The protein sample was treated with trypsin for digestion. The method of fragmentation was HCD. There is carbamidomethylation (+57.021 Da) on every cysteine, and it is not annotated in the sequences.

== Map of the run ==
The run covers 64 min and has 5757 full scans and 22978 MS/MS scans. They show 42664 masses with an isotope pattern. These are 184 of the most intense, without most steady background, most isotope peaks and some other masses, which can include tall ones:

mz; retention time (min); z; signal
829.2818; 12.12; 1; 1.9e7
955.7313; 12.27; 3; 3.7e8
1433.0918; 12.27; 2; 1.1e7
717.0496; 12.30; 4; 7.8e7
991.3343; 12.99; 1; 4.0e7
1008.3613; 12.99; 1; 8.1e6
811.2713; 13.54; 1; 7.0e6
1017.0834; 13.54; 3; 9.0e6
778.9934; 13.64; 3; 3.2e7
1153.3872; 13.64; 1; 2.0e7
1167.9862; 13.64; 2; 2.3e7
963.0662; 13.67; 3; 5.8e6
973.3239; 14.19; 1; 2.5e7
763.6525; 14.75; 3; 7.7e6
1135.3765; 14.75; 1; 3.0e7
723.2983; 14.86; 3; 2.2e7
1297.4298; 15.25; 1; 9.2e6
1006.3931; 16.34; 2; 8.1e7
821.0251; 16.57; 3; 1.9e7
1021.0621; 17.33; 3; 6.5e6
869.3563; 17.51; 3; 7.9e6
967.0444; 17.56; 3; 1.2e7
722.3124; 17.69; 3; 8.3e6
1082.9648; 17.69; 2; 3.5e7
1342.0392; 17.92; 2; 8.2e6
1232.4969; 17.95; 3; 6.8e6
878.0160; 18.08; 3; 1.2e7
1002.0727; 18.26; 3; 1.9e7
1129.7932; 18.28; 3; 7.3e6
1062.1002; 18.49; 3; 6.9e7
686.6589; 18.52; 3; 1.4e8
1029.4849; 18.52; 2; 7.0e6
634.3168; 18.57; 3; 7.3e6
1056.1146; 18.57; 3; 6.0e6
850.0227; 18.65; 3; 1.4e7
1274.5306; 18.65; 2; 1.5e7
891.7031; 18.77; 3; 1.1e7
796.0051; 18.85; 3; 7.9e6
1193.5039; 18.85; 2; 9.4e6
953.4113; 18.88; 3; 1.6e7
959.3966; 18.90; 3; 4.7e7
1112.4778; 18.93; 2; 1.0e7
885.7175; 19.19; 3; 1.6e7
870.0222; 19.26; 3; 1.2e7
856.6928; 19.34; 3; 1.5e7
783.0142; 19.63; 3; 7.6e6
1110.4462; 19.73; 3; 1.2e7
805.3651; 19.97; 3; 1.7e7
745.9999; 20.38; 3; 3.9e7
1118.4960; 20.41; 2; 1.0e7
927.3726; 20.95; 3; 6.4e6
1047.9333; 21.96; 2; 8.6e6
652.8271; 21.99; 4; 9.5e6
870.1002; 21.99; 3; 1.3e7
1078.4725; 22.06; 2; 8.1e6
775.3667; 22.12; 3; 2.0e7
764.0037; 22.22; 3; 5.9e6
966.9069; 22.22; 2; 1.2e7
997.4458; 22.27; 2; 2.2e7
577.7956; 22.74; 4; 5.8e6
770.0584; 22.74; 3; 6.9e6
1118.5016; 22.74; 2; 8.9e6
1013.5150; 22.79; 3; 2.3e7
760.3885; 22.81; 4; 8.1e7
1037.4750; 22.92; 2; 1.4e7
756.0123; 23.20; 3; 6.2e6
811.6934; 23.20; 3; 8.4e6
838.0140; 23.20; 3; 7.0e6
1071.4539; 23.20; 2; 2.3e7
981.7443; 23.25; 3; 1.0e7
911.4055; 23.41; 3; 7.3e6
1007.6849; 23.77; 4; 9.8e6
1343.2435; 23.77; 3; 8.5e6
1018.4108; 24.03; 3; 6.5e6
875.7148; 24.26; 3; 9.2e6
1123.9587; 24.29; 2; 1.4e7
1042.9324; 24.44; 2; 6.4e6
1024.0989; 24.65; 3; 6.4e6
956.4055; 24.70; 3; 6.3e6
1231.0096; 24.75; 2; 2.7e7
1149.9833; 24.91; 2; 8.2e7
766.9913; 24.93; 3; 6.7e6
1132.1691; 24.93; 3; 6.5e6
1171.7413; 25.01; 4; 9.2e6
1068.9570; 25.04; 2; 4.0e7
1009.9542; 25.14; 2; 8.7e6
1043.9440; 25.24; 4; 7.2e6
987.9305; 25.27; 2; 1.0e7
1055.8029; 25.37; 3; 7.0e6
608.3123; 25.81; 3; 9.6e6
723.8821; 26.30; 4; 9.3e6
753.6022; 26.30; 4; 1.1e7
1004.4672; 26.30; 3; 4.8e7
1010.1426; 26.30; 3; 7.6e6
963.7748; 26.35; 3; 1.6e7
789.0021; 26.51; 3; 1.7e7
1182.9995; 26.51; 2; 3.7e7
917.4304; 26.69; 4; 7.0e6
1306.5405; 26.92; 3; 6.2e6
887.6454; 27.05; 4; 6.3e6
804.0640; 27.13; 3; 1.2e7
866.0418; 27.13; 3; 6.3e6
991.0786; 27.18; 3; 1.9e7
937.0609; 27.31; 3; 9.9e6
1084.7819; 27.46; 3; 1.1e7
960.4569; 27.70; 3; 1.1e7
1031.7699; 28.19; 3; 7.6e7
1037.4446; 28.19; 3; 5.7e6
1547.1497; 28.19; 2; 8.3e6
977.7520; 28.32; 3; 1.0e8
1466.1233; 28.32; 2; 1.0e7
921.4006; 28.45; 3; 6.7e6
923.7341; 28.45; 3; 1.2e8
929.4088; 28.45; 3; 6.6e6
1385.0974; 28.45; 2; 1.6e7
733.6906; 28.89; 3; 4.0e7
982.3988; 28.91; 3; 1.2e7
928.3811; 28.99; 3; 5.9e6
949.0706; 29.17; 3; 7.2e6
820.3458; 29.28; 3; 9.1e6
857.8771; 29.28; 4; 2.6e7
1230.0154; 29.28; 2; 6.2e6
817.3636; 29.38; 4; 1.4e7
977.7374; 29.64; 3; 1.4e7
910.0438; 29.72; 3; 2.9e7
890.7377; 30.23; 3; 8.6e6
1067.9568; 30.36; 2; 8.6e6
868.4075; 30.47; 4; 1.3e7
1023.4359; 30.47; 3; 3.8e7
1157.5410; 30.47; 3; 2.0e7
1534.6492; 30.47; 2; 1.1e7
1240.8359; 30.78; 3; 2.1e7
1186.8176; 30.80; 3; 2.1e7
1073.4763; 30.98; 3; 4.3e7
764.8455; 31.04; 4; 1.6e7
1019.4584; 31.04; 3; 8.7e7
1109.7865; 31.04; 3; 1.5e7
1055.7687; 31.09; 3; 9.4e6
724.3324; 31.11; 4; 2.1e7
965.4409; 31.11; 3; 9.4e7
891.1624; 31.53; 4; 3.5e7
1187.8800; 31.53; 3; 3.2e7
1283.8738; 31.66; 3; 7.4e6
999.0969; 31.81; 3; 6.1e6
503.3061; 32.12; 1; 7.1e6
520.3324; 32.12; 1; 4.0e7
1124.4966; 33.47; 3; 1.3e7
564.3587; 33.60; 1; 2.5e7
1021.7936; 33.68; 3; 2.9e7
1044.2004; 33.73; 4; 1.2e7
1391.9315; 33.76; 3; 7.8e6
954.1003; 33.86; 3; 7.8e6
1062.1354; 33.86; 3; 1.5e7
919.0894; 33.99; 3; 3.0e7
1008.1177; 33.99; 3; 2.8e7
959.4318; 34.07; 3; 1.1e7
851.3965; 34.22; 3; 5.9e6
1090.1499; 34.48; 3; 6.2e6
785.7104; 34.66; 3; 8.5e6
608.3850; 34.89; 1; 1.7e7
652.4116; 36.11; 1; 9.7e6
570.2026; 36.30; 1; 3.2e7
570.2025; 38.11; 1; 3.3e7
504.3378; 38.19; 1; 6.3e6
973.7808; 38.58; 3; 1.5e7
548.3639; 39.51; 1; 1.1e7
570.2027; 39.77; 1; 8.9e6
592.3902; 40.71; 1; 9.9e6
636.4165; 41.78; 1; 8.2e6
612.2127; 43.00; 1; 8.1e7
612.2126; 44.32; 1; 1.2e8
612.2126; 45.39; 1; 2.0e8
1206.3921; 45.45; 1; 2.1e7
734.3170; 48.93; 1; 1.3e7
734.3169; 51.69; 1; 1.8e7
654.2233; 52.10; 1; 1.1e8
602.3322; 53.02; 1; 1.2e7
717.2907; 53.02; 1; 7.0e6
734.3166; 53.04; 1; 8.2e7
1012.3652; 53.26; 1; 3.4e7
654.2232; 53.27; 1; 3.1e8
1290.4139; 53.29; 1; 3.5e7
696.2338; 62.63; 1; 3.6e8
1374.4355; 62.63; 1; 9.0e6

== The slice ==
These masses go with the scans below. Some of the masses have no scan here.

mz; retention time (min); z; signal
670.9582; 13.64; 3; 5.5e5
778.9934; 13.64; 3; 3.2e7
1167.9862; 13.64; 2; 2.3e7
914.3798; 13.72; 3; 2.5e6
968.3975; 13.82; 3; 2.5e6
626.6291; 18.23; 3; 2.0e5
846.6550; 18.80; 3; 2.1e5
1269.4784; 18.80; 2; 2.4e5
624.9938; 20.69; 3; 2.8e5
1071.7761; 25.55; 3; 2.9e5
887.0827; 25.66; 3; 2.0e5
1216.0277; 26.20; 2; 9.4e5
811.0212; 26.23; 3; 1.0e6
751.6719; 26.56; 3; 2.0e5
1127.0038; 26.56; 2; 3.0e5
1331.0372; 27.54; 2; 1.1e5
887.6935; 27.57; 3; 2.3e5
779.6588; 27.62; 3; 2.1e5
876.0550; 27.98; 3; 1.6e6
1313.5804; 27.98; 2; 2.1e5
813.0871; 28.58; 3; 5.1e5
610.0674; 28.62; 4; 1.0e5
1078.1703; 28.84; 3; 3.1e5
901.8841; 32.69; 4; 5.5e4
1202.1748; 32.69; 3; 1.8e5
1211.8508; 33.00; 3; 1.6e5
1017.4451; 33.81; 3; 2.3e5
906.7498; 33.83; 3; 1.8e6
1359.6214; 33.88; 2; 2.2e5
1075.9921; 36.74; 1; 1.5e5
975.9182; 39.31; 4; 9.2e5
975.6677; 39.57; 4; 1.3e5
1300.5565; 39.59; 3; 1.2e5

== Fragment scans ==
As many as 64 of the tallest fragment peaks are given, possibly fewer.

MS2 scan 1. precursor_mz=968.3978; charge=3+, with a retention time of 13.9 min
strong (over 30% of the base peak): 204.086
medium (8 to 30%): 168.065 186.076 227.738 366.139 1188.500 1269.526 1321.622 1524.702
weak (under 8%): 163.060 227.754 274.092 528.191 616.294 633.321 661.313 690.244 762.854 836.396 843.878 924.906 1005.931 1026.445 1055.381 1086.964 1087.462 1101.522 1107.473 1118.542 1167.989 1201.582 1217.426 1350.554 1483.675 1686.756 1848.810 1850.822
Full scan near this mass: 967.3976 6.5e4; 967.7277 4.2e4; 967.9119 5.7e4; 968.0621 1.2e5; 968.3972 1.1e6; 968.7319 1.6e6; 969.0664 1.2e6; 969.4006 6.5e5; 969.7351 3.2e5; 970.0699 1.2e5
Proposed sequence: no peptide assigned

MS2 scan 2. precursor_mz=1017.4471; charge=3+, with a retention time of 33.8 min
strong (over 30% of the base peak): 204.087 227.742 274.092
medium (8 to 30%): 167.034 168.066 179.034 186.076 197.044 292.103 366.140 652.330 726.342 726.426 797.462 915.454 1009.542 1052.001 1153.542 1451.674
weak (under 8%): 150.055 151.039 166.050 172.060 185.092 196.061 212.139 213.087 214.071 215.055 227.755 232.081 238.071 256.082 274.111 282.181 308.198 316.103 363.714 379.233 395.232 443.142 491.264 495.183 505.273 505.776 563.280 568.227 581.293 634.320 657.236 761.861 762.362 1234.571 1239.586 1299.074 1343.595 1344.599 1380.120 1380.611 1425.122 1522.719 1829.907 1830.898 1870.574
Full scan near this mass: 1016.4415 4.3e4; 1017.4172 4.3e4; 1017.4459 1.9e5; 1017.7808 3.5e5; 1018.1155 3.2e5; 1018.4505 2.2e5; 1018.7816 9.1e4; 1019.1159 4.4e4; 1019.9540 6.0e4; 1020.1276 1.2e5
Proposed sequence: none found

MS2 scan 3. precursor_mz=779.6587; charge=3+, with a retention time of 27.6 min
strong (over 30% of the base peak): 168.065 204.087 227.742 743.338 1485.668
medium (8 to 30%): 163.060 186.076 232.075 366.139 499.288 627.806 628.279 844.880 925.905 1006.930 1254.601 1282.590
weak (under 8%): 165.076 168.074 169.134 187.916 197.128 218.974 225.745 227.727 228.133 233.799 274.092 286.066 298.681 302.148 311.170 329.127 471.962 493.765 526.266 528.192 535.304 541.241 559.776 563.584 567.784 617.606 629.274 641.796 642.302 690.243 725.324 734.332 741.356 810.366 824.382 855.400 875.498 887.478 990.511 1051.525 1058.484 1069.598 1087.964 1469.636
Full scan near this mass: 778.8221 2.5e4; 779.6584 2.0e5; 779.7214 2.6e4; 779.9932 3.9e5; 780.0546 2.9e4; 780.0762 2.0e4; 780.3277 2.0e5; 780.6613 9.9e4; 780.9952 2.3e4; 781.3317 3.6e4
Proposed sequence: CAPVN[Glycan:HexNAc2Hex4]ISCYAK
Confidence: good
Peak assignments: 168.065 -> HexNAc-2H2O oxonium, 169.134 -> int(PV-28), 186.076 -> HexNAc-H2O oxonium, 197.128 -> int(PV), 204.087 -> HexNAc oxonium, 228.133 -> int(NI), 232.075 -> b_2, 311.170 -> int(PVN), 329.127 -> b_3, 366.139 -> HexHexNAc oxonium, 526.266 -> y_9^2, 528.192 -> Hex2HexNAc oxonium, 541.241 -> y_4, 563.584 -> Y2^3, 617.606 -> Y3^3, 628.279 -> y_5, 641.796 -> Y0^2, 642.302 -> Y0^2 isotope, 725.324 -> b_7-17, 741.356 -> y_6, 743.338 -> Y1^2, 844.880 -> Y2^2, 855.400 -> y_7, 925.905 -> Y3^2, 1006.930 -> Y4^2, 1051.525 -> y_9, 1087.964 -> Y5^2, 1282.590 -> Y0, 1485.668 -> Y1

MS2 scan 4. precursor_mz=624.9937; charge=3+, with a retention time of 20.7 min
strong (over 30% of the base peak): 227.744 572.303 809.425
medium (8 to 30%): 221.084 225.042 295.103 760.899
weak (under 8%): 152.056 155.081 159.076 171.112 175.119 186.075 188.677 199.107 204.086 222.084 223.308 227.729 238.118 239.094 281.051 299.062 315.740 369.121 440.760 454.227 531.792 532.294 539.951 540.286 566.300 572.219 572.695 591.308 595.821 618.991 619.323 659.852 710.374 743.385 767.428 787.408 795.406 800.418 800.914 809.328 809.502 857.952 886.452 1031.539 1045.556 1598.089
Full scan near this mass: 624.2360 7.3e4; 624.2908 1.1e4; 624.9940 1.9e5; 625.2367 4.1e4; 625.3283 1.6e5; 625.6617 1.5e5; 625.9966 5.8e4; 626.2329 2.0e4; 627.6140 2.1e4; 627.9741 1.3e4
Proposed sequence: ASPPTLTSATASPTATATAR
Confidence: good
Peak assignments: 159.076 -> b_2, 175.119 -> y_1, 238.118 -> b_3-18, 454.227 -> b_5, 539.951 -> y_17^3, 540.286 -> y_17^3 isotope, 572.303 -> y_18^3, 618.991 -> parent-18^3, 619.323 -> parent-17^3, 710.374 -> y_15^2, 760.899 -> y_16^2, 800.418 -> y_17-18^2, 800.914 -> y_17-17^2, 809.425 -> y_17^2, 857.952 -> y_18^2

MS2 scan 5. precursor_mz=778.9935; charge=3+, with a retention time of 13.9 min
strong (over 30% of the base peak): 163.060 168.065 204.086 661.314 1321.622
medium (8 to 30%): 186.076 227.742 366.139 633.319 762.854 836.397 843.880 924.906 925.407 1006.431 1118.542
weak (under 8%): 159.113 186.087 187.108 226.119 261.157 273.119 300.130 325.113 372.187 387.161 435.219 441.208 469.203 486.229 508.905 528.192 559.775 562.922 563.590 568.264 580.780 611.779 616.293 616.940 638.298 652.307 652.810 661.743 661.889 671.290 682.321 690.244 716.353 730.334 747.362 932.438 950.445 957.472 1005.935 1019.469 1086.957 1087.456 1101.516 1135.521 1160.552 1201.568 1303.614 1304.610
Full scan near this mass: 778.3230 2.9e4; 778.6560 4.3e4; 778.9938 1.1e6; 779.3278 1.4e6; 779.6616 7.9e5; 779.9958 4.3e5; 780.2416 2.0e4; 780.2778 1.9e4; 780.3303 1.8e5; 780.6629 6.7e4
Proposed sequence: VSGQNPTSSN[Glycan:HexNAc2Hex5]K
Confidence: good
Peak assignments: 159.113 -> a_2, 168.065 -> HexNAc-2H2O oxonium, 186.076 -> HexNAc-H2O oxonium, 186.087 -> int(GQ), 187.108 -> b_2, 204.086 -> HexNAc oxonium, 226.119 -> b_3-18, 261.157 -> y_2, 273.119 -> int(SGQ), 300.130 -> int(GQN), 366.139 -> HexHexNAc oxonium, 372.187 -> b_4, 387.161 -> int(SGQN), 435.219 -> y_4, 441.208 -> Y1^3, 469.203 -> b_5-17, 486.229 -> b_5, 508.905 -> Y2^3, 528.192 -> Hex2HexNAc oxonium, 559.775 -> Y0^2, 562.922 -> Y3^3, 616.293 -> y_6-17, 616.940 -> Y4^3, 633.319 -> y_6, 661.314 -> Y1^2, 730.334 -> y_7-17, 747.362 -> y_7, 762.854 -> Y2^2, 843.880 -> Y3^2, 924.906 -> Y4^2, 925.407 -> Y4^2 isotope, 932.438 -> y_9, 1005.935 -> Y5^2, 1006.431 -> Y5^2 isotope, 1019.469 -> y_10, 1118.542 -> Y0, 1321.622 -> Y1

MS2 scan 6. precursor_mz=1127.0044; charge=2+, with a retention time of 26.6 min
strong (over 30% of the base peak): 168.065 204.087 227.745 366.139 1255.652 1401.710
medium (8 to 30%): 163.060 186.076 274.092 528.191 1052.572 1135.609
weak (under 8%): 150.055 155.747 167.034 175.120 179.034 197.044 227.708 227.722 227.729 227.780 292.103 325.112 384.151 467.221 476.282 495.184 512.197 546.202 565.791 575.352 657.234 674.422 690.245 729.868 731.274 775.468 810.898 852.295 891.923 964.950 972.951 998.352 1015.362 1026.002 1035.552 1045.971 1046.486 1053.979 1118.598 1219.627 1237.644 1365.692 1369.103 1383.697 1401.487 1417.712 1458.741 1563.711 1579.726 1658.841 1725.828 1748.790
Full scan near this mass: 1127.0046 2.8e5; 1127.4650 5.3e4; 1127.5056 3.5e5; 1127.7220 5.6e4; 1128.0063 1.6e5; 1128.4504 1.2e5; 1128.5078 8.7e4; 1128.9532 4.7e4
Proposed sequence: NYTVVLSTR with an N-glycan of about 1200 Da, composition not settled
Confidence: good
Peak assignments: 168.065 -> HexNAc-2H2O oxonium, 175.120 -> y_1, 186.076 -> HexNAc-H2O oxonium, 204.087 -> HexNAc oxonium, 366.139 -> HexHexNAc oxonium, 476.282 -> y_4, 512.197 -> HexHexNAcFuc oxonium, 528.191 -> Hex2HexNAc oxonium, 575.352 -> y_5, 674.422 -> y_6, 729.868 -> Y2^2, 775.468 -> y_7, 810.898 -> Y3^2, 891.923 -> Y4^2, 972.951 -> Y5^2, 1052.572 -> Y0, 1255.652 -> Y1, 1401.710 -> Y1+Fuc, 1458.741 -> Y2

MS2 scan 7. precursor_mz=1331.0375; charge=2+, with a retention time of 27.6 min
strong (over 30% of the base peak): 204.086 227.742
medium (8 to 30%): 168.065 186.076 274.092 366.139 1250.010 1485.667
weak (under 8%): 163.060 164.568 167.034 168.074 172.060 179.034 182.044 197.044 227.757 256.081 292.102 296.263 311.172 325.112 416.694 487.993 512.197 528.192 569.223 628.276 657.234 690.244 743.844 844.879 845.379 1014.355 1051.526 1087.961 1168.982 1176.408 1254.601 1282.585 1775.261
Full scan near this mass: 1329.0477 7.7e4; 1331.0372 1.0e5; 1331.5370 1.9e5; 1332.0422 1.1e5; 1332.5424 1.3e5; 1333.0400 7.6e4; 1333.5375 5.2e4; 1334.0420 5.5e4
Proposed sequence: CAPVNISCYAK, glycosylated (about 1378 Da of glycan, composition uncertain)
Confidence: good
Peak assignments: 168.065 -> HexNAc-2H2O oxonium, 186.076 -> HexNAc-H2O oxonium, 204.086 -> HexNAc oxonium, 311.172 -> int(PVN), 366.139 -> HexHexNAc oxonium, 528.192 -> Hex2HexNAc oxonium, 628.276 -> y_5, 844.879 -> Y2^2, 845.379 -> Y2^2 isotope, 1051.526 -> y_9, 1087.961 -> Y5^2, 1282.585 -> Y0, 1485.667 -> Y1

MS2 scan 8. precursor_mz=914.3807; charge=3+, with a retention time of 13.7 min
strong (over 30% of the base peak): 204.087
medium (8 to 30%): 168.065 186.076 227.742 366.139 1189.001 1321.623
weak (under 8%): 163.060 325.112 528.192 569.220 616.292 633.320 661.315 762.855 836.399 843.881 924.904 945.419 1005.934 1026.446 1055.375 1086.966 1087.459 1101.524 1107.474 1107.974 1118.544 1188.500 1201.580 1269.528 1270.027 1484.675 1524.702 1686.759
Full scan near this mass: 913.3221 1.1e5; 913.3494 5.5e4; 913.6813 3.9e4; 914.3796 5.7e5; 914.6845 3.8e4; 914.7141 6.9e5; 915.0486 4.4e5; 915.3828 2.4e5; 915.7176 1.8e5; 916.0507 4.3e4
Proposed sequence: no reliable match

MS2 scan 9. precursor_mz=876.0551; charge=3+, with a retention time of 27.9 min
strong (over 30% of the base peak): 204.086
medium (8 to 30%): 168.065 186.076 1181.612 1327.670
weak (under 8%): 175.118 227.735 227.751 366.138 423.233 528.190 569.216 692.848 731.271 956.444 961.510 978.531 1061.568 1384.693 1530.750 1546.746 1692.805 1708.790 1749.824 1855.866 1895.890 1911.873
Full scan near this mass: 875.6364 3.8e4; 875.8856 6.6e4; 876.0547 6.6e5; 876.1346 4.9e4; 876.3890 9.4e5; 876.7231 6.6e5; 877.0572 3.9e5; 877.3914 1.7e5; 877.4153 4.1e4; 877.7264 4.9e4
Proposed sequence: NN[Glycan:HexNAc5Hex3Fuc1]ITIFTR
Confidence: good
Peak assignments: 168.065 -> HexNAc-2H2O oxonium, 175.118 -> y_1, 186.076 -> HexNAc-H2O oxonium, 204.086 -> HexNAc oxonium, 366.138 -> HexHexNAc oxonium, 423.233 -> y_3, 528.190 -> Hex2HexNAc oxonium, 692.848 -> Y2^2, 978.531 -> Y0, 1181.612 -> Y1, 1327.670 -> Y1+Fuc, 1384.693 -> Y2, 1530.750 -> Y2+Fuc, 1546.746 -> Y3, 1708.790 -> Y4

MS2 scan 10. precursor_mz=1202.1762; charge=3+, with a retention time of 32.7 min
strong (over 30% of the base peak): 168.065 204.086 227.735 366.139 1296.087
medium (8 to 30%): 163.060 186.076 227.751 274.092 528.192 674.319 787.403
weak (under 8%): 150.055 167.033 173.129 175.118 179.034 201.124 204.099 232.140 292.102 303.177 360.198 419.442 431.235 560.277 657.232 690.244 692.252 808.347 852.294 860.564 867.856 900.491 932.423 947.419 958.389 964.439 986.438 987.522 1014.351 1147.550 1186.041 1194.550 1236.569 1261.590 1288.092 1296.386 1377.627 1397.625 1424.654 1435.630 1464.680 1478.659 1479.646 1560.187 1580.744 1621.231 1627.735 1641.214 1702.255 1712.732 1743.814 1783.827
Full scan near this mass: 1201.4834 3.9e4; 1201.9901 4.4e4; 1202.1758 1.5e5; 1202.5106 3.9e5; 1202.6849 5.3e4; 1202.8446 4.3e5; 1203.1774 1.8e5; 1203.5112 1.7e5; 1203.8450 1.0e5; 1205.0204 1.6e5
Proposed sequence: SLSNENYGVYNCSIINEAGAGR, glycosylated (about 1216 Da of glycan, composition uncertain)
Confidence: good
Peak assignments: 168.065 -> HexNAc-2H2O oxonium, 173.129 -> a_2, 175.118 -> y_1, 186.076 -> HexNAc-H2O oxonium, 201.124 -> b_2, 204.086 -> HexNAc oxonium, 232.140 -> y_2, 303.177 -> y_3, 360.198 -> y_4, 366.139 -> HexHexNAc oxonium, 431.235 -> y_5, 528.192 -> Hex2HexNAc oxonium, 560.277 -> y_6, 674.319 -> y_7, 787.403 -> y_8, 808.347 -> b_7, 900.491 -> y_9, 947.419 -> b_9-17, 964.439 -> b_9, 987.522 -> y_10, 1147.550 -> y_11, 1194.550 -> Y0^2, 1261.590 -> y_12, 1296.087 -> Y1^2, 1397.625 -> Y2^2, 1424.654 -> y_13, 1478.659 -> Y3^2, 1580.744 -> y_15, 1743.814 -> y_16

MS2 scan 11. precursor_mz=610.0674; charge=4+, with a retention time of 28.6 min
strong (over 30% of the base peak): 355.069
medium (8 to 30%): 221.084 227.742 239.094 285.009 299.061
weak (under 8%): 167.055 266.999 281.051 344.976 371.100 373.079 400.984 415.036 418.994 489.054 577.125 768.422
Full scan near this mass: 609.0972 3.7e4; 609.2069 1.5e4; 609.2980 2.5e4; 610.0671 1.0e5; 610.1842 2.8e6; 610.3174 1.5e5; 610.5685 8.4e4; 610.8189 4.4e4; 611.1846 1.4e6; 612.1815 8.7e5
Proposed sequence: NLSPAPANSNQGPPPQVPVSPGPSK
Confidence: tentative
Peak assignments: 768.422 -> y_8

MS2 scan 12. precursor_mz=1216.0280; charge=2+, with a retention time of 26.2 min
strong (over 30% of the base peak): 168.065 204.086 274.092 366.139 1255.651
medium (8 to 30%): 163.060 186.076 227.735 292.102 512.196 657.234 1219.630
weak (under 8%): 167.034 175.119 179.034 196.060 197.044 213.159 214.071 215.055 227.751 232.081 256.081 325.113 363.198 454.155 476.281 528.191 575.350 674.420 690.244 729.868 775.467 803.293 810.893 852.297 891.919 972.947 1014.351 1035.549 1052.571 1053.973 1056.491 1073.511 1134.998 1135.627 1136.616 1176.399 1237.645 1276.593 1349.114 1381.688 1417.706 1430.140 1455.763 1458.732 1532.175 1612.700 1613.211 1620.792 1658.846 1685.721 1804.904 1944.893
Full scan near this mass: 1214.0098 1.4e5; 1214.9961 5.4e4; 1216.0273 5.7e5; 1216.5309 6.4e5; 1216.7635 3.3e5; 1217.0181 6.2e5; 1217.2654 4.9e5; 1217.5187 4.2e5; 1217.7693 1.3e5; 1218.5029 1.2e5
Proposed sequence: NYTVVLSTR, glycosylated (about 1378 Da of glycan, composition uncertain)
Confidence: good
Peak assignments: 168.065 -> HexNAc-2H2O oxonium, 175.119 -> y_1, 186.076 -> HexNAc-H2O oxonium, 204.086 -> HexNAc oxonium, 213.159 -> int(VL), 363.198 -> y_3, 366.139 -> HexHexNAc oxonium, 476.281 -> y_4, 528.191 -> Hex2HexNAc oxonium, 575.350 -> y_5, 674.420 -> y_6, 729.868 -> Y2^2, 775.467 -> y_7, 810.893 -> Y3^2, 891.919 -> Y4^2, 972.947 -> Y5^2, 1052.571 -> Y0, 1255.651 -> Y1, 1458.732 -> Y2, 1620.792 -> Y3, 1944.893 -> Y5

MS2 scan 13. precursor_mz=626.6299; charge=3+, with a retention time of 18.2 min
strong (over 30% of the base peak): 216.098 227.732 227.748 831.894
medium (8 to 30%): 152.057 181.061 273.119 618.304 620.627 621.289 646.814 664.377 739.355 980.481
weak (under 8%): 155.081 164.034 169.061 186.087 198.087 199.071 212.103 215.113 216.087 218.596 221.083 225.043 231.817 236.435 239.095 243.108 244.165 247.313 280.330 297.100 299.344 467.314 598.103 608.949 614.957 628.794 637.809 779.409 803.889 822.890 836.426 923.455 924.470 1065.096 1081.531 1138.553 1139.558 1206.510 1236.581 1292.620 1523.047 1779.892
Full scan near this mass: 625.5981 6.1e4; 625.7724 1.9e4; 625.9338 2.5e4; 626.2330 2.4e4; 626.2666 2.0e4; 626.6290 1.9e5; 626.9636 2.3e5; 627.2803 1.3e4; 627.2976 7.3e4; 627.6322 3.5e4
Proposed sequence: SQGQGQGPGTGSGDTYRPK
Confidence: firm
Peak assignments: 155.081 -> int(GP), 186.087 -> int(QG), 198.087 -> b_2-18, 199.071 -> b_2-17, 212.103 -> int(GPG), 216.098 -> b_2, 243.108 -> int(GQG), 244.165 -> y_2, 273.119 -> b_3, 618.304 -> y_12^2, 620.627 -> parent-18^3, 637.809 -> y_13-18^2, 646.814 -> y_13^2, 664.377 -> y_5, 739.355 -> y_15^2, 779.409 -> y_6, 822.890 -> y_17-18^2, 831.894 -> y_17^2, 836.426 -> y_7, 923.455 -> y_8, 980.481 -> y_9, 1081.531 -> y_10, 1138.553 -> y_11, 1139.558 -> y_11 isotope, 1292.620 -> y_13

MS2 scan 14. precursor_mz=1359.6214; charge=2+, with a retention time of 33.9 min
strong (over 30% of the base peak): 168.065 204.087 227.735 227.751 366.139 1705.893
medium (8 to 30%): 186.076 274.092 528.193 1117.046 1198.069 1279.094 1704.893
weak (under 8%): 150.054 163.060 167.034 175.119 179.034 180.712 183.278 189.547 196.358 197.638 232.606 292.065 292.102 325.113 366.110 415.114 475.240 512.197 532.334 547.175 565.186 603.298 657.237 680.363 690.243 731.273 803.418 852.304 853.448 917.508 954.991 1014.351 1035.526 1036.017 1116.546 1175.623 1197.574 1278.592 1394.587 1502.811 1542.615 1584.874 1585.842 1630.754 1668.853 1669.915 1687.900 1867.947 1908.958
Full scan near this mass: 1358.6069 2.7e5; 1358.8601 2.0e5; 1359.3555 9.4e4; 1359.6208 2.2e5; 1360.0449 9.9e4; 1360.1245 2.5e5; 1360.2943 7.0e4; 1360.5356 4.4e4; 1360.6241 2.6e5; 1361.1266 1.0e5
Proposed sequence: VLNSTAISLQWNR plus an N-glycan near 1216 Da; its composition is open
Confidence: good
Peak assignments: 168.065 -> HexNAc-2H2O oxonium, 175.119 -> y_1, 186.076 -> HexNAc-H2O oxonium, 204.087 -> HexNAc oxonium, 366.139 -> HexHexNAc oxonium, 475.240 -> y_3, 528.193 -> Hex2HexNAc oxonium, 603.298 -> y_4, 803.418 -> y_6, 1035.526 -> Y3^2, 1116.546 -> Y4^2, 1175.623 -> y_10, 1197.574 -> Y5^2, 1704.893 -> Y1, 1705.893 -> Y1 isotope

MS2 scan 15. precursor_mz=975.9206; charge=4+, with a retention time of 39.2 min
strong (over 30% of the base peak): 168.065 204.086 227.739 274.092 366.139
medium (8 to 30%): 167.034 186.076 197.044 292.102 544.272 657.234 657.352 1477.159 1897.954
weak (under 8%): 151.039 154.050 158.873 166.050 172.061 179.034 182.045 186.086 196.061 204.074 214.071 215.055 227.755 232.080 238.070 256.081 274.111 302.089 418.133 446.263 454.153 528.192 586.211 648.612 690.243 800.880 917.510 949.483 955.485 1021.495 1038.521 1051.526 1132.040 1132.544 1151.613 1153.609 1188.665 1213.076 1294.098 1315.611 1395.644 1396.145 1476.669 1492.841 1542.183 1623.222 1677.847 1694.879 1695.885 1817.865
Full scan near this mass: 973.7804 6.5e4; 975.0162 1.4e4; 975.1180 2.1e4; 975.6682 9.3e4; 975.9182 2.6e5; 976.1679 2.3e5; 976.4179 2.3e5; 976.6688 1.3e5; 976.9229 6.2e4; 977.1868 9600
Proposed sequence: YTGN[Glycan:HexNAc4Hex5NeuAc2]ASALFILPDQGK as its M+1 isotope
Confidence: good
Peak assignments: 168.065 -> HexNAc-2H2O oxonium, 186.076 -> HexNAc-H2O oxonium, 186.086 -> int(NA), 204.086 -> HexNAc oxonium, 274.092 -> NeuAc-H2O oxonium, 292.102 -> NeuAc oxonium, 366.139 -> HexHexNAc oxonium, 528.192 -> Hex2HexNAc oxonium, 544.272 -> y_5, 657.234 -> HexHexNAcNeuAc oxonium, 657.352 -> y_6, 917.510 -> y_8, 949.483 -> Y1^2, 1021.495 -> b_10-17, 1038.521 -> b_10, 1132.040 -> Y3^2, 1132.544 -> Y3^2 isotope, 1151.613 -> b_11, 1188.665 -> y_11, 1213.076 -> Y4^2, 1294.098 -> Y5^2, 1694.879 -> Y0, 1695.885 -> Y0 isotope, 1897.954 -> Y1

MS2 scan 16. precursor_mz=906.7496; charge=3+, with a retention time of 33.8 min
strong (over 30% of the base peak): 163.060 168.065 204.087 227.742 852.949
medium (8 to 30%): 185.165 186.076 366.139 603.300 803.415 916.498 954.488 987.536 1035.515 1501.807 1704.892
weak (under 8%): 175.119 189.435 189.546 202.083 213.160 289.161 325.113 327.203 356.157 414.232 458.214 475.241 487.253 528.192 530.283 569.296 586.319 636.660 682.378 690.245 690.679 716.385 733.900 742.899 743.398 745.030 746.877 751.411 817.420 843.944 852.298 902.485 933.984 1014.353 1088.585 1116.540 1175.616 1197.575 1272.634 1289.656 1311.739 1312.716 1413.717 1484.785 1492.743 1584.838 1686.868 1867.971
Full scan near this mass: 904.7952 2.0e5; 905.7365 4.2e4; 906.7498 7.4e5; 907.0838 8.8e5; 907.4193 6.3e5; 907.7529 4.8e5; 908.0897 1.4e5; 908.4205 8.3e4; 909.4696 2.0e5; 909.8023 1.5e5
Proposed sequence: VLN[Glycan:HexNAc2Hex5]STAISLQWNR
Confidence: good
Peak assignments: 168.065 -> HexNAc-2H2O oxonium, 175.119 -> y_1, 185.165 -> a_2, 186.076 -> HexNAc-H2O oxonium, 202.083 -> int(NS), 204.087 -> HexNAc oxonium, 213.160 -> b_2, 289.161 -> y_2, 327.203 -> b_3, 366.139 -> HexHexNAc oxonium, 414.232 -> b_4, 458.214 -> y_3-17, 475.241 -> y_3, 528.192 -> Hex2HexNAc oxonium, 569.296 -> b_6-17, 586.319 -> b_6, 603.300 -> y_4, 636.660 -> Y2^3, 682.378 -> b_7-17, 690.679 -> Y3^3, 716.385 -> y_5, 751.411 -> Y0^2, 803.415 -> y_6, 852.949 -> Y1^2, 916.498 -> y_7, 954.488 -> Y2^2, 987.536 -> y_8, 1035.515 -> Y3^2, 1088.585 -> y_9, 1116.540 -> Y4^2, 1175.616 -> y_10, 1197.575 -> Y5^2, 1272.634 -> y_11-17, 1289.656 -> y_11, 1501.807 -> Y0, 1704.892 -> Y1

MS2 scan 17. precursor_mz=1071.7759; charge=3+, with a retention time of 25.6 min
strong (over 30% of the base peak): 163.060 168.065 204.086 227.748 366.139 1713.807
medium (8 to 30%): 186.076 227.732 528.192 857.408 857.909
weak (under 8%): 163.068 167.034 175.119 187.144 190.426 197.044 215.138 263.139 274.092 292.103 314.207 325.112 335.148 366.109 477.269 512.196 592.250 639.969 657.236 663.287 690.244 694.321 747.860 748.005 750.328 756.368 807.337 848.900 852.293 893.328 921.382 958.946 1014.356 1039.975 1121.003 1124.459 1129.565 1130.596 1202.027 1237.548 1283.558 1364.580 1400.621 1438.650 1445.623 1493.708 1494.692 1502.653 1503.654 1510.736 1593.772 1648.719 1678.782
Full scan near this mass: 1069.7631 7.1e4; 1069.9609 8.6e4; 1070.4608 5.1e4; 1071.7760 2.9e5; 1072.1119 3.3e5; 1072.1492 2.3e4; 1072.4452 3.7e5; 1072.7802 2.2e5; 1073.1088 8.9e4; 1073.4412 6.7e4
Proposed sequence: TIVYLNGSAQECR plus an N-glycan near 1703 Da; its composition is open
Confidence: good
Peak assignments: 168.065 -> HexNAc-2H2O oxonium, 175.119 -> y_1, 186.076 -> HexNAc-H2O oxonium, 187.144 -> a_2, 204.086 -> HexNAc oxonium, 215.138 -> b_2, 263.139 -> int(VY), 314.207 -> b_3, 335.148 -> y_2, 366.139 -> HexHexNAc oxonium, 477.269 -> b_4, 528.192 -> Hex2HexNAc oxonium, 592.250 -> y_4, 663.287 -> y_5, 807.337 -> y_7, 857.408 -> Y1^2, 857.909 -> Y1^2 isotope, 921.382 -> y_8, 958.946 -> Y2^2, 1039.975 -> Y3^2, 1121.003 -> Y4^2, 1202.027 -> Y5^2, 1510.736 -> Y0, 1713.807 -> Y1

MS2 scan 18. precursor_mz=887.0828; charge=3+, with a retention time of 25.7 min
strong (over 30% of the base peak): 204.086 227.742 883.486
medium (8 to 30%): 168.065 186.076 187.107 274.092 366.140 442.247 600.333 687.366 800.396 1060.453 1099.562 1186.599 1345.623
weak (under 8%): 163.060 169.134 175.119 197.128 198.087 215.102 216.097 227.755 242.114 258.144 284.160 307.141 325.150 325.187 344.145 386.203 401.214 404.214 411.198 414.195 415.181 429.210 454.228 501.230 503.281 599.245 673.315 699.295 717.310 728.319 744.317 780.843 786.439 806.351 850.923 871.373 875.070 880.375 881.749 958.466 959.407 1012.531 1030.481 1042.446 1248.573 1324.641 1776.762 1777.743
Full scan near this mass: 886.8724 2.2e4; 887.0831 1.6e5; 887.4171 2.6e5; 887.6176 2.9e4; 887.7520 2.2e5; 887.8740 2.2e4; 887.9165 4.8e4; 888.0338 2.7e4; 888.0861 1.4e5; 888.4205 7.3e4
Proposed sequence: DVEAGGSQSQTPGSTASSEPVSPVQEK
Confidence: firm
Peak assignments: 169.134 -> int(PV-28), 187.107 -> a_2, 197.128 -> int(PV), 198.087 -> int(SQ-18), 215.102 -> b_2, 216.097 -> int(SQ), 242.114 -> int(PGS), 258.144 -> y_2-18, 284.160 -> int(PVS), 325.187 -> int(PVQ), 344.145 -> b_3, 386.203 -> y_3-18, 404.214 -> y_3, 414.195 -> int(SQTP), 415.181 -> b_4, 442.247 -> y_8^2, 454.228 -> int(PVQE), 501.230 -> int(PGSTAS), 503.281 -> y_4, 600.333 -> y_5, 687.366 -> y_6, 744.317 -> b_8, 786.439 -> y_7, 800.396 -> y_16^2, 850.923 -> y_17^2, 883.486 -> y_8, 958.466 -> y_19^2, 959.407 -> b_10, 1012.531 -> y_9, 1042.446 -> b_11-18, 1060.453 -> b_11, 1099.562 -> y_10, 1186.599 -> y_11, 1776.762 -> b_19

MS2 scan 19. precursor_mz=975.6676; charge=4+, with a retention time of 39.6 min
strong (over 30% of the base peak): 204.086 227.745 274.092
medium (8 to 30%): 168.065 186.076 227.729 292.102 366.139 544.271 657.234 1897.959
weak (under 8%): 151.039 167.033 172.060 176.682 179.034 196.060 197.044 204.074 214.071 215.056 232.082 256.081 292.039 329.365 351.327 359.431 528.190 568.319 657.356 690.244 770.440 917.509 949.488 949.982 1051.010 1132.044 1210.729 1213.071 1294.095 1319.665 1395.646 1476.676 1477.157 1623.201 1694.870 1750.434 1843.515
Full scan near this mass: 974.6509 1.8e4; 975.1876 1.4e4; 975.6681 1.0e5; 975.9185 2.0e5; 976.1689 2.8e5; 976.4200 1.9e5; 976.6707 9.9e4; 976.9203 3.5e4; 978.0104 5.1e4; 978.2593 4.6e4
Proposed sequence: YTGN[Glycan:HexNAc4Hex5NeuAc2]ASALFILPDQGK
Confidence: good
Peak assignments: 168.065 -> HexNAc-2H2O oxonium, 186.076 -> HexNAc-H2O oxonium, 204.086 -> HexNAc oxonium, 274.092 -> NeuAc-H2O oxonium, 292.102 -> NeuAc oxonium, 366.139 -> HexHexNAc oxonium, 528.190 -> Hex2HexNAc oxonium, 544.271 -> y_5, 657.234 -> HexHexNAcNeuAc oxonium, 657.356 -> y_6, 770.440 -> y_7, 917.509 -> y_8, 949.488 -> Y1^2, 1051.010 -> Y2^2, 1132.044 -> Y3^2, 1213.071 -> Y4^2, 1294.095 -> Y5^2, 1694.870 -> Y0, 1897.959 -> Y1

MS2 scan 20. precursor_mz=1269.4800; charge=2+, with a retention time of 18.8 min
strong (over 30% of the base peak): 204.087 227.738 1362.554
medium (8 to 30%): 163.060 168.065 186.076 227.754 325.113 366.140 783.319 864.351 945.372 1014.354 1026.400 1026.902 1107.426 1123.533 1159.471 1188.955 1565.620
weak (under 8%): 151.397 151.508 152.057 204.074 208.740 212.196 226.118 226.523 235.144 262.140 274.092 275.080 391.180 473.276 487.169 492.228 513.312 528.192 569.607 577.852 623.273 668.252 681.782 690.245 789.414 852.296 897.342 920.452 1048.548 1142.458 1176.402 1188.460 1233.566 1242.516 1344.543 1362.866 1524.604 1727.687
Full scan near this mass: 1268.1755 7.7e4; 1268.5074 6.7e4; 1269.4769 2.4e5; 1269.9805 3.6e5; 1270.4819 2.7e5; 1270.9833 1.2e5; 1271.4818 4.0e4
Proposed sequence: VYCN[Glycan:HexNAc2Hex6]MTEDK
Confidence: good
Peak assignments: 168.065 -> HexNAc-2H2O oxonium, 186.076 -> HexNAc-H2O oxonium, 204.087 -> HexNAc oxonium, 235.144 -> a_2, 262.140 -> y_2, 275.080 -> int(CN), 366.140 -> HexHexNAc oxonium, 391.180 -> y_3, 492.228 -> y_4, 528.192 -> Hex2HexNAc oxonium, 623.273 -> y_5, 668.252 -> b_5, 681.782 -> Y1^2, 783.319 -> Y2^2, 864.351 -> Y3^2, 897.342 -> y_7, 945.372 -> Y4^2, 1026.400 -> Y5^2, 1026.902 -> Y5^2 isotope, 1159.471 -> Y0, 1362.554 -> Y1, 1565.620 -> Y2, 1727.687 -> Y3

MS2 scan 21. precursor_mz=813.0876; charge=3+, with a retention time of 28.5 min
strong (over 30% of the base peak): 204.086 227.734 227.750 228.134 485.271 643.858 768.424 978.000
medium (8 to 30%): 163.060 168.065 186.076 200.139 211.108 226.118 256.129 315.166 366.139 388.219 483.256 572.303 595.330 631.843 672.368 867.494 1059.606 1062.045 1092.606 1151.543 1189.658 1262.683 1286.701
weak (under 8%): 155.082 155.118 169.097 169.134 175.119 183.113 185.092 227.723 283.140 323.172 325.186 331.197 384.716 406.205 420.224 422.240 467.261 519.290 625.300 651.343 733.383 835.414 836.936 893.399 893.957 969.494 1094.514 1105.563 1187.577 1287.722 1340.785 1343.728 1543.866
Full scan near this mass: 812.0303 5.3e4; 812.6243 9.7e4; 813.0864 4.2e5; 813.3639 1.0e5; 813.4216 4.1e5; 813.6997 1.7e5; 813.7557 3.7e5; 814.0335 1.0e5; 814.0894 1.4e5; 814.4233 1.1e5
Proposed sequence: NLSPAPANSNQGPPPQVPVSPGPSK
Confidence: firm
Peak assignments: 155.082 -> int(GP), 169.097 -> int(PA), 185.092 -> int(SP), 200.139 -> a_2, 211.108 -> b_2-17, 226.118 -> int(PQ), 228.134 -> b_2, 256.129 -> int(SPA), 283.140 -> int(PAN), 315.166 -> b_3, 323.172 -> int(PPQ), 325.186 -> int(PQV), 331.197 -> y_3, 384.716 -> y_8^2, 388.219 -> y_4, 420.224 -> int(PPPQ), 422.240 -> int(PPQV), 467.261 -> y_5-18, 483.256 -> b_5, 485.271 -> y_5, 519.290 -> int(PPPQV), 572.303 -> y_6, 595.330 -> y_12^2, 643.858 -> y_13^2, 651.343 -> b_7, 672.368 -> y_14^2, 768.424 -> y_8, 836.936 -> y_17^2, 867.494 -> y_9, 893.957 -> y_18^2, 969.494 -> y_20-17^2, 978.000 -> y_20^2, 1062.045 -> y_22^2, 1092.606 -> y_11, 1094.514 -> b_11, 1105.563 -> y_23^2, 1151.543 -> b_12, 1189.658 -> y_12, 1286.701 -> y_13, 1343.728 -> y_14

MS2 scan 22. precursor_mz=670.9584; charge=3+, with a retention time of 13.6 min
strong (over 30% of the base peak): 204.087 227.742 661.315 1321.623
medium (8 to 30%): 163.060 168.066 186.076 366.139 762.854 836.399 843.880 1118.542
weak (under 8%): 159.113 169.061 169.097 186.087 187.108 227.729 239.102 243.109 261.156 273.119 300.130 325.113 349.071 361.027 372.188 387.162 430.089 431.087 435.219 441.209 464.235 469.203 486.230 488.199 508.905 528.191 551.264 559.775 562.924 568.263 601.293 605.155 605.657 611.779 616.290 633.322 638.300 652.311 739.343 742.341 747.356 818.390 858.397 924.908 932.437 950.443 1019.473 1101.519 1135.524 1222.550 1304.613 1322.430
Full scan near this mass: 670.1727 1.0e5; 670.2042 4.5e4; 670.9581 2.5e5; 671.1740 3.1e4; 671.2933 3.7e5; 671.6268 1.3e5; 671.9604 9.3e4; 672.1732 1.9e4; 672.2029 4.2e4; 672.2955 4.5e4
Proposed sequence: VSGQNPTSSN[Glycan:HexNAc2Hex3]K
Confidence: good
Peak assignments: 159.113 -> a_2, 168.066 -> HexNAc-2H2O oxonium, 169.097 -> b_2-18, 186.076 -> HexNAc-H2O oxonium, 186.087 -> int(GQ), 187.108 -> b_2, 204.087 -> HexNAc oxonium, 243.109 -> int(QN), 261.156 -> y_2, 273.119 -> int(SGQ), 300.130 -> int(GQN), 366.139 -> HexHexNAc oxonium, 372.188 -> b_4, 387.162 -> int(SGQN), 435.219 -> y_4, 441.209 -> Y1^3, 469.203 -> b_5-17, 486.230 -> b_5, 508.905 -> Y2^3, 528.191 -> Hex2HexNAc oxonium, 559.775 -> Y0^2, 562.924 -> Y3^3, 616.290 -> y_6-17, 633.322 -> y_6, 661.315 -> Y1^2, 747.356 -> y_7, 762.854 -> Y2^2, 843.880 -> Y3^2, 858.397 -> b_9, 924.908 -> Y4^2, 932.437 -> y_9, 1019.473 -> y_10, 1118.542 -> Y0, 1321.623 -> Y1

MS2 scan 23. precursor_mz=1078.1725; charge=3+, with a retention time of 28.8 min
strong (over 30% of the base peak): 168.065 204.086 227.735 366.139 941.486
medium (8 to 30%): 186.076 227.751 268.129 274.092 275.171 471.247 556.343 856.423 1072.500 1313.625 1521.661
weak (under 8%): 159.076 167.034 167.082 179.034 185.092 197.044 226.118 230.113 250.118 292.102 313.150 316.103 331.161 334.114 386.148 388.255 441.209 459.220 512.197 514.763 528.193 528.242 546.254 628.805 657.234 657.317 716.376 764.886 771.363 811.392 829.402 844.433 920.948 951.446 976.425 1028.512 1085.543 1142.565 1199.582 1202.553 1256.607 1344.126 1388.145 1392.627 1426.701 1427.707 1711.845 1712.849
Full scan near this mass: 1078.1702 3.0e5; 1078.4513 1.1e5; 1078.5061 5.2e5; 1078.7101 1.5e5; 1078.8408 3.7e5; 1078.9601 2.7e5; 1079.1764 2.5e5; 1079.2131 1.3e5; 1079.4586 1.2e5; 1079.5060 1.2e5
Proposed sequence: [Acetyl]-MPSPQTDTPGPELQSPKEAEEPQTPAQGSR
Confidence: tentative
Peak assignments: 471.247 -> y_9^2, 716.376 -> y_7, 844.433 -> y_8, 856.423 -> y_16^2, 941.486 -> y_9, 1072.500 -> parent-17^3, 1199.582 -> y_11, 1711.845 -> y_16, 1712.849 -> y_16 isotope

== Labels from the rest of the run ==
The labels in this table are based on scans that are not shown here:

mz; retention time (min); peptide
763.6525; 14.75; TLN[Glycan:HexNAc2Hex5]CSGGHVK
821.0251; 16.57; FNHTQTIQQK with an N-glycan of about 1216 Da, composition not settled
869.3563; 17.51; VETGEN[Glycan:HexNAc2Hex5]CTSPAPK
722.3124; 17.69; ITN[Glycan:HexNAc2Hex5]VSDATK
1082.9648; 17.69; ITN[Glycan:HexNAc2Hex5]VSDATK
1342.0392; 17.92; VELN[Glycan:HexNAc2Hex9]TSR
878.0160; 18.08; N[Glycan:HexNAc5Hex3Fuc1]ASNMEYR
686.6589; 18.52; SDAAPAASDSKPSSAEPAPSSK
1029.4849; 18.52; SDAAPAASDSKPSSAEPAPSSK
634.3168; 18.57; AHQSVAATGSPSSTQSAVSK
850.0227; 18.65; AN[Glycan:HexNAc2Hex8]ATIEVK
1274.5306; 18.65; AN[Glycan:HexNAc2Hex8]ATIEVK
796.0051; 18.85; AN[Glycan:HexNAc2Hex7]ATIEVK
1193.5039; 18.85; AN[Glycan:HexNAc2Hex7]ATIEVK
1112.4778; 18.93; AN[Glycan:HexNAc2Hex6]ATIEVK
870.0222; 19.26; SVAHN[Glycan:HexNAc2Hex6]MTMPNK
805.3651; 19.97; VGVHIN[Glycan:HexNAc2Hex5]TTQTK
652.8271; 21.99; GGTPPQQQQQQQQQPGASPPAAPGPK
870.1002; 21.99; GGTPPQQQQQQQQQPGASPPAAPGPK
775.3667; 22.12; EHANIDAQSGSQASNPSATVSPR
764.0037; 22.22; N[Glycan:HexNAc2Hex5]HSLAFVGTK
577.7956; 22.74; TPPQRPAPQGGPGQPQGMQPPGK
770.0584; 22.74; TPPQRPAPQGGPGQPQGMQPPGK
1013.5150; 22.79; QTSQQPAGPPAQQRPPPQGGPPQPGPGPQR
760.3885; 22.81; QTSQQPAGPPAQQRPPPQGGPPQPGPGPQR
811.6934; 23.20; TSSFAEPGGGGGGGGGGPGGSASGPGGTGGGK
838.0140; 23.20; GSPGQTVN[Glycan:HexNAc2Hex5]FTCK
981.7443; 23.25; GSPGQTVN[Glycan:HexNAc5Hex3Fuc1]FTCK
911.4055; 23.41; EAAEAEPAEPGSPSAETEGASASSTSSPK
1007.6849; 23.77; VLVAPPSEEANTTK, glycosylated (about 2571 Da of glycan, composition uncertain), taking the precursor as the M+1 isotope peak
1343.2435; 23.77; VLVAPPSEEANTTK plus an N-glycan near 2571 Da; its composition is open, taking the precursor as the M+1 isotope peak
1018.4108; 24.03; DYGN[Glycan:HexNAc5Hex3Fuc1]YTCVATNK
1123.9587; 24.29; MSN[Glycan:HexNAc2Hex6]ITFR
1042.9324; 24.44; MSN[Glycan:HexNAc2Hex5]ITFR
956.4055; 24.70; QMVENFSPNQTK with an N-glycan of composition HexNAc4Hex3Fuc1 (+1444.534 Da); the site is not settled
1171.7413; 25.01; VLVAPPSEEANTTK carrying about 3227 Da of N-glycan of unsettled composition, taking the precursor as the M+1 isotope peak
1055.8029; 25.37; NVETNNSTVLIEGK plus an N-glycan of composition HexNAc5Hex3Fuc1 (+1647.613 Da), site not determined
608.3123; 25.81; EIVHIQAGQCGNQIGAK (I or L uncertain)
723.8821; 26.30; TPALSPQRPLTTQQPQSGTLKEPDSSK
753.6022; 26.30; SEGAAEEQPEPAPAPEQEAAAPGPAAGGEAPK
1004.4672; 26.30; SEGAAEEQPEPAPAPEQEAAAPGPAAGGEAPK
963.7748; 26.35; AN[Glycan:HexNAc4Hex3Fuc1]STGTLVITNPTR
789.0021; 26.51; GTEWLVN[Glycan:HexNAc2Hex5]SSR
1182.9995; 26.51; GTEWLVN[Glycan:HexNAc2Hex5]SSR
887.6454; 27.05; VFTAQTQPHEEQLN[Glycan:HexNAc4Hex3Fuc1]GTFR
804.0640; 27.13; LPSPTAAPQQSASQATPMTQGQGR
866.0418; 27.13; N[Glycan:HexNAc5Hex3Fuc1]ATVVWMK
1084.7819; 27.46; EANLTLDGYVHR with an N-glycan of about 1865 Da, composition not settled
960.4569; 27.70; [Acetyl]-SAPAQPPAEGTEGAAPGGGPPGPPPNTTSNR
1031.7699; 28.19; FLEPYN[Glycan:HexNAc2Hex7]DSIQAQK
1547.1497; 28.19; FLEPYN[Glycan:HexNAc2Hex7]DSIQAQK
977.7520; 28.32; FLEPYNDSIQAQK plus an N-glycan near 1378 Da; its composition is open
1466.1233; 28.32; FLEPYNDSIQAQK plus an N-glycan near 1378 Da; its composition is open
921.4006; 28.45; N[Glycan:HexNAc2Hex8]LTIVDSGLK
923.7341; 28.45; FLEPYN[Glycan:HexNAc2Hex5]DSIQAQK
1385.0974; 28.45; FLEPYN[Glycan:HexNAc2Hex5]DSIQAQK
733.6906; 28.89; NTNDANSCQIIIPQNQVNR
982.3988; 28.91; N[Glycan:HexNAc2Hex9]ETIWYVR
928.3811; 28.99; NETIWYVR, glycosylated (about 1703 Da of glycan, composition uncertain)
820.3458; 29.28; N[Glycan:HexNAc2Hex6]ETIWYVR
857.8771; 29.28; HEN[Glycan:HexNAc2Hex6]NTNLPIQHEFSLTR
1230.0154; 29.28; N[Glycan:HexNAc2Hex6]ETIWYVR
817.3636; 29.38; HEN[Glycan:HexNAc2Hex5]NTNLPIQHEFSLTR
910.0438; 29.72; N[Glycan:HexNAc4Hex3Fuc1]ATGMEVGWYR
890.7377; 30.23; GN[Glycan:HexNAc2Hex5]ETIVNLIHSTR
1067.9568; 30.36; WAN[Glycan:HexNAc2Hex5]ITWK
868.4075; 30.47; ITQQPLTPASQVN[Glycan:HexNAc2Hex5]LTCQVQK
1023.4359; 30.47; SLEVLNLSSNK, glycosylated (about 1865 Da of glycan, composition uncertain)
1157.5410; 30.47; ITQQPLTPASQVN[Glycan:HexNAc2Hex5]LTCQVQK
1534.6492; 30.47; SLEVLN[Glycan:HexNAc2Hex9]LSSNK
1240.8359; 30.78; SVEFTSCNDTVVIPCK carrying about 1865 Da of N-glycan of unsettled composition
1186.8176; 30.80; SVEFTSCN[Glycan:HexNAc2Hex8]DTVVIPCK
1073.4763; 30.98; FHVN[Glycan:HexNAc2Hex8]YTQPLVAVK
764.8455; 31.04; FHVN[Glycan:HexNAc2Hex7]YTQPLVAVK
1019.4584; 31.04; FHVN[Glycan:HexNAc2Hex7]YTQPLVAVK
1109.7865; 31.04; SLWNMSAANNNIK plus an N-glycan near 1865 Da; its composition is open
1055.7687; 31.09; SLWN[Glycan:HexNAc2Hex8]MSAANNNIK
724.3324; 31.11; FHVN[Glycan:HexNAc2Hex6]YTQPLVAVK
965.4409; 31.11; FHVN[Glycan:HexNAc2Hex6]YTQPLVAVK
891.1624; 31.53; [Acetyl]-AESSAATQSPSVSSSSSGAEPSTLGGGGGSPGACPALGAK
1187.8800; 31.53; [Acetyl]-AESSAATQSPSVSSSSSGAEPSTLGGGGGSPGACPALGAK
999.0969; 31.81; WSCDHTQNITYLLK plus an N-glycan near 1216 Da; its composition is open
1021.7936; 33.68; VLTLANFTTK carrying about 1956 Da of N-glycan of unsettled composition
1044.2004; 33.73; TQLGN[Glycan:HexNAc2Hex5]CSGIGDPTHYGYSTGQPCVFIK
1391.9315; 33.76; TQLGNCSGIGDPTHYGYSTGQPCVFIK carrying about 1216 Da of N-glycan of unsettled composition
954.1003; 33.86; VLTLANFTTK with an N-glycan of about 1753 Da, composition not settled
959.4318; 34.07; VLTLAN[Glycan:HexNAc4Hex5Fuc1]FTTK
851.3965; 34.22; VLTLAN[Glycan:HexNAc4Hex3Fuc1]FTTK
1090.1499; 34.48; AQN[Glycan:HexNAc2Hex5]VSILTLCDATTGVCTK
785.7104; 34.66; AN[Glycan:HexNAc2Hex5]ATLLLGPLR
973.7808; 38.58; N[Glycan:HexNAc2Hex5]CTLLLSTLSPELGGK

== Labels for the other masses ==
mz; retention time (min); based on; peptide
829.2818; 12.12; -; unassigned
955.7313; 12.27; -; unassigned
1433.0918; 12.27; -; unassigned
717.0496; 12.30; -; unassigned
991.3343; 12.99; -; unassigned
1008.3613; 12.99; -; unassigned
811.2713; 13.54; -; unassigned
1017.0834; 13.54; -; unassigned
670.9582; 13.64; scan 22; VSGQNPTSSN[Glycan:HexNAc2Hex3]K
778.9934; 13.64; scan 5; VSGQNPTSSN[Glycan:HexNAc2Hex5]K
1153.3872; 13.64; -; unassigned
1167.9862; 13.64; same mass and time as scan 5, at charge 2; VSGQNPTSSN[Glycan:HexNAc2Hex5]K
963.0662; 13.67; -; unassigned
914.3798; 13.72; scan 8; unassigned
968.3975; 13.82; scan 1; unassigned
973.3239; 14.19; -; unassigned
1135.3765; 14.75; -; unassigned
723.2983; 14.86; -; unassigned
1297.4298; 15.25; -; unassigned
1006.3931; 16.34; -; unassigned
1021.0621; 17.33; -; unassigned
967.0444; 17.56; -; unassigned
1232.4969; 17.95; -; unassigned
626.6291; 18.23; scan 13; SQGQGQGPGTGSGDTYRPK
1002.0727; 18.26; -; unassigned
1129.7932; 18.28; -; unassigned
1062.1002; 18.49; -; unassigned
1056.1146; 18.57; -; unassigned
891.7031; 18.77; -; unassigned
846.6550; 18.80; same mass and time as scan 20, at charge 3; VYCN[Glycan:HexNAc2Hex6]MTEDK
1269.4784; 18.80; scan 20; VYCN[Glycan:HexNAc2Hex6]MTEDK
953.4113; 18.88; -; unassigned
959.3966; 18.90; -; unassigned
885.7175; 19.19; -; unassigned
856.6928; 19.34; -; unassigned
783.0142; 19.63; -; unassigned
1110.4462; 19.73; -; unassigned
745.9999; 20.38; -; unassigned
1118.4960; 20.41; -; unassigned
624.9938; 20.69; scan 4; ASPPTLTSATASPTATATAR
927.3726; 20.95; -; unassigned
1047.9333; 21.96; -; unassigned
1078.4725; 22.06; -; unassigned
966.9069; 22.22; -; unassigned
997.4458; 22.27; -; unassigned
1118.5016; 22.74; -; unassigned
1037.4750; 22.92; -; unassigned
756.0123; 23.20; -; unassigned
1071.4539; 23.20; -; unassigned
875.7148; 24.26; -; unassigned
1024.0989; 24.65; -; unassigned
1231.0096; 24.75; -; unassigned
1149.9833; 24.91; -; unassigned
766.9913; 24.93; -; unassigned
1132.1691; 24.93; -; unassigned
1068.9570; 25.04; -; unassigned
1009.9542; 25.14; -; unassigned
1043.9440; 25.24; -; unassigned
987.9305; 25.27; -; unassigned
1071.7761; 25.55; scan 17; TIVYLNGSAQECR with an N-glycan of about 1703 Da, composition not settled
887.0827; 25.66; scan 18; DVEAGGSQSQTPGSTASSEPVSPVQEK
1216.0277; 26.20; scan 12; NYTVVLSTR, glycosylated (about 1378 Da of glycan, composition uncertain)
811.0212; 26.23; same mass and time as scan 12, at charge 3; NYTVVLSTR carrying about 1378 Da of N-glycan of unsettled composition
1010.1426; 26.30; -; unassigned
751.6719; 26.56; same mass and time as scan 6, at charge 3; NYTVVLSTR with an N-glycan of about 1200 Da, composition not settled
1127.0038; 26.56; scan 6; NYTVVLSTR plus an N-glycan near 1200 Da; its composition is open
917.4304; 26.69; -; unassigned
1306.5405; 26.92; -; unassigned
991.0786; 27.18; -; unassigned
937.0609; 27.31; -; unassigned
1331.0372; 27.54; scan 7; CAPVNISCYAK carrying about 1378 Da of N-glycan of unsettled composition
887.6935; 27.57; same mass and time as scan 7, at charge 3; CAPVNISCYAK, glycosylated (about 1378 Da of glycan, composition uncertain)
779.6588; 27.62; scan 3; CAPVN[Glycan:HexNAc2Hex4]ISCYAK
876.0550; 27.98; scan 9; NN[Glycan:HexNAc5Hex3Fuc1]ITIFTR
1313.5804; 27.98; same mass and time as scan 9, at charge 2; NN[Glycan:HexNAc5Hex3Fuc1]ITIFTR
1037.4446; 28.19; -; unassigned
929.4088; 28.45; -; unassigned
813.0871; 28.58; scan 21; NLSPAPANSNQGPPPQVPVSPGPSK
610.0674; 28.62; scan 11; NLSPAPANSNQGPPPQVPVSPGPSK (uncertain)
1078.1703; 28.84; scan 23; [Acetyl]-MPSPQTDTPGPELQSPKEAEEPQTPAQGSR (uncertain)
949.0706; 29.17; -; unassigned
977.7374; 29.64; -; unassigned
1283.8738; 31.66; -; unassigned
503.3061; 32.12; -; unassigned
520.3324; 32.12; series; probably a PEG-type polymer or detergent, in a series with steps of C2H4O
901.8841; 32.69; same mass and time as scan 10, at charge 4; SLSNENYGVYNCSIINEAGAGR plus an N-glycan near 1216 Da; its composition is open
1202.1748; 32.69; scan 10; SLSNENYGVYNCSIINEAGAGR plus an N-glycan near 1216 Da; its composition is open
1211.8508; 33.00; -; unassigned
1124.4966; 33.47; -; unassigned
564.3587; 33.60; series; probably a PEG-type polymer or detergent, in a series with steps of C2H4O
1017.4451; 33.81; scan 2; unassigned
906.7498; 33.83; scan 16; VLN[Glycan:HexNAc2Hex5]STAISLQWNR
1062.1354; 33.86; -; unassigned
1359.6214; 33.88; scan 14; VLNSTAISLQWNR, glycosylated (about 1216 Da of glycan, composition uncertain)
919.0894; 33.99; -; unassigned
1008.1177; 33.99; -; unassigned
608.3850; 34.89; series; probably a PEG-type polymer or detergent, in a series with steps of C2H4O
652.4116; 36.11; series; probably a PEG-type polymer or detergent, in a series with steps of C2H4O
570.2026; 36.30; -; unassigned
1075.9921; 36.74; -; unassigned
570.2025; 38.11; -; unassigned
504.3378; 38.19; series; probably a PEG-type polymer or detergent, in a series with steps of C2H4O
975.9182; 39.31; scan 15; YTGN[Glycan:HexNAc4Hex5NeuAc2]ASALFILPDQGK as its M+1 isotope
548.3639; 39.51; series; probably a PEG-type polymer or detergent, in a series with steps of C2H4O
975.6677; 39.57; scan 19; YTGN[Glycan:HexNAc4Hex5NeuAc2]ASALFILPDQGK
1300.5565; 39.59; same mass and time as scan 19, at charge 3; YTGN[Glycan:HexNAc4Hex5NeuAc2]ASALFILPDQGK
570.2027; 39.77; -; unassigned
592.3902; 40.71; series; probably a PEG-type polymer or detergent, in a series with steps of C2H4O
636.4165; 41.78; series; probably a PEG-type polymer or detergent, in a series with steps of C2H4O
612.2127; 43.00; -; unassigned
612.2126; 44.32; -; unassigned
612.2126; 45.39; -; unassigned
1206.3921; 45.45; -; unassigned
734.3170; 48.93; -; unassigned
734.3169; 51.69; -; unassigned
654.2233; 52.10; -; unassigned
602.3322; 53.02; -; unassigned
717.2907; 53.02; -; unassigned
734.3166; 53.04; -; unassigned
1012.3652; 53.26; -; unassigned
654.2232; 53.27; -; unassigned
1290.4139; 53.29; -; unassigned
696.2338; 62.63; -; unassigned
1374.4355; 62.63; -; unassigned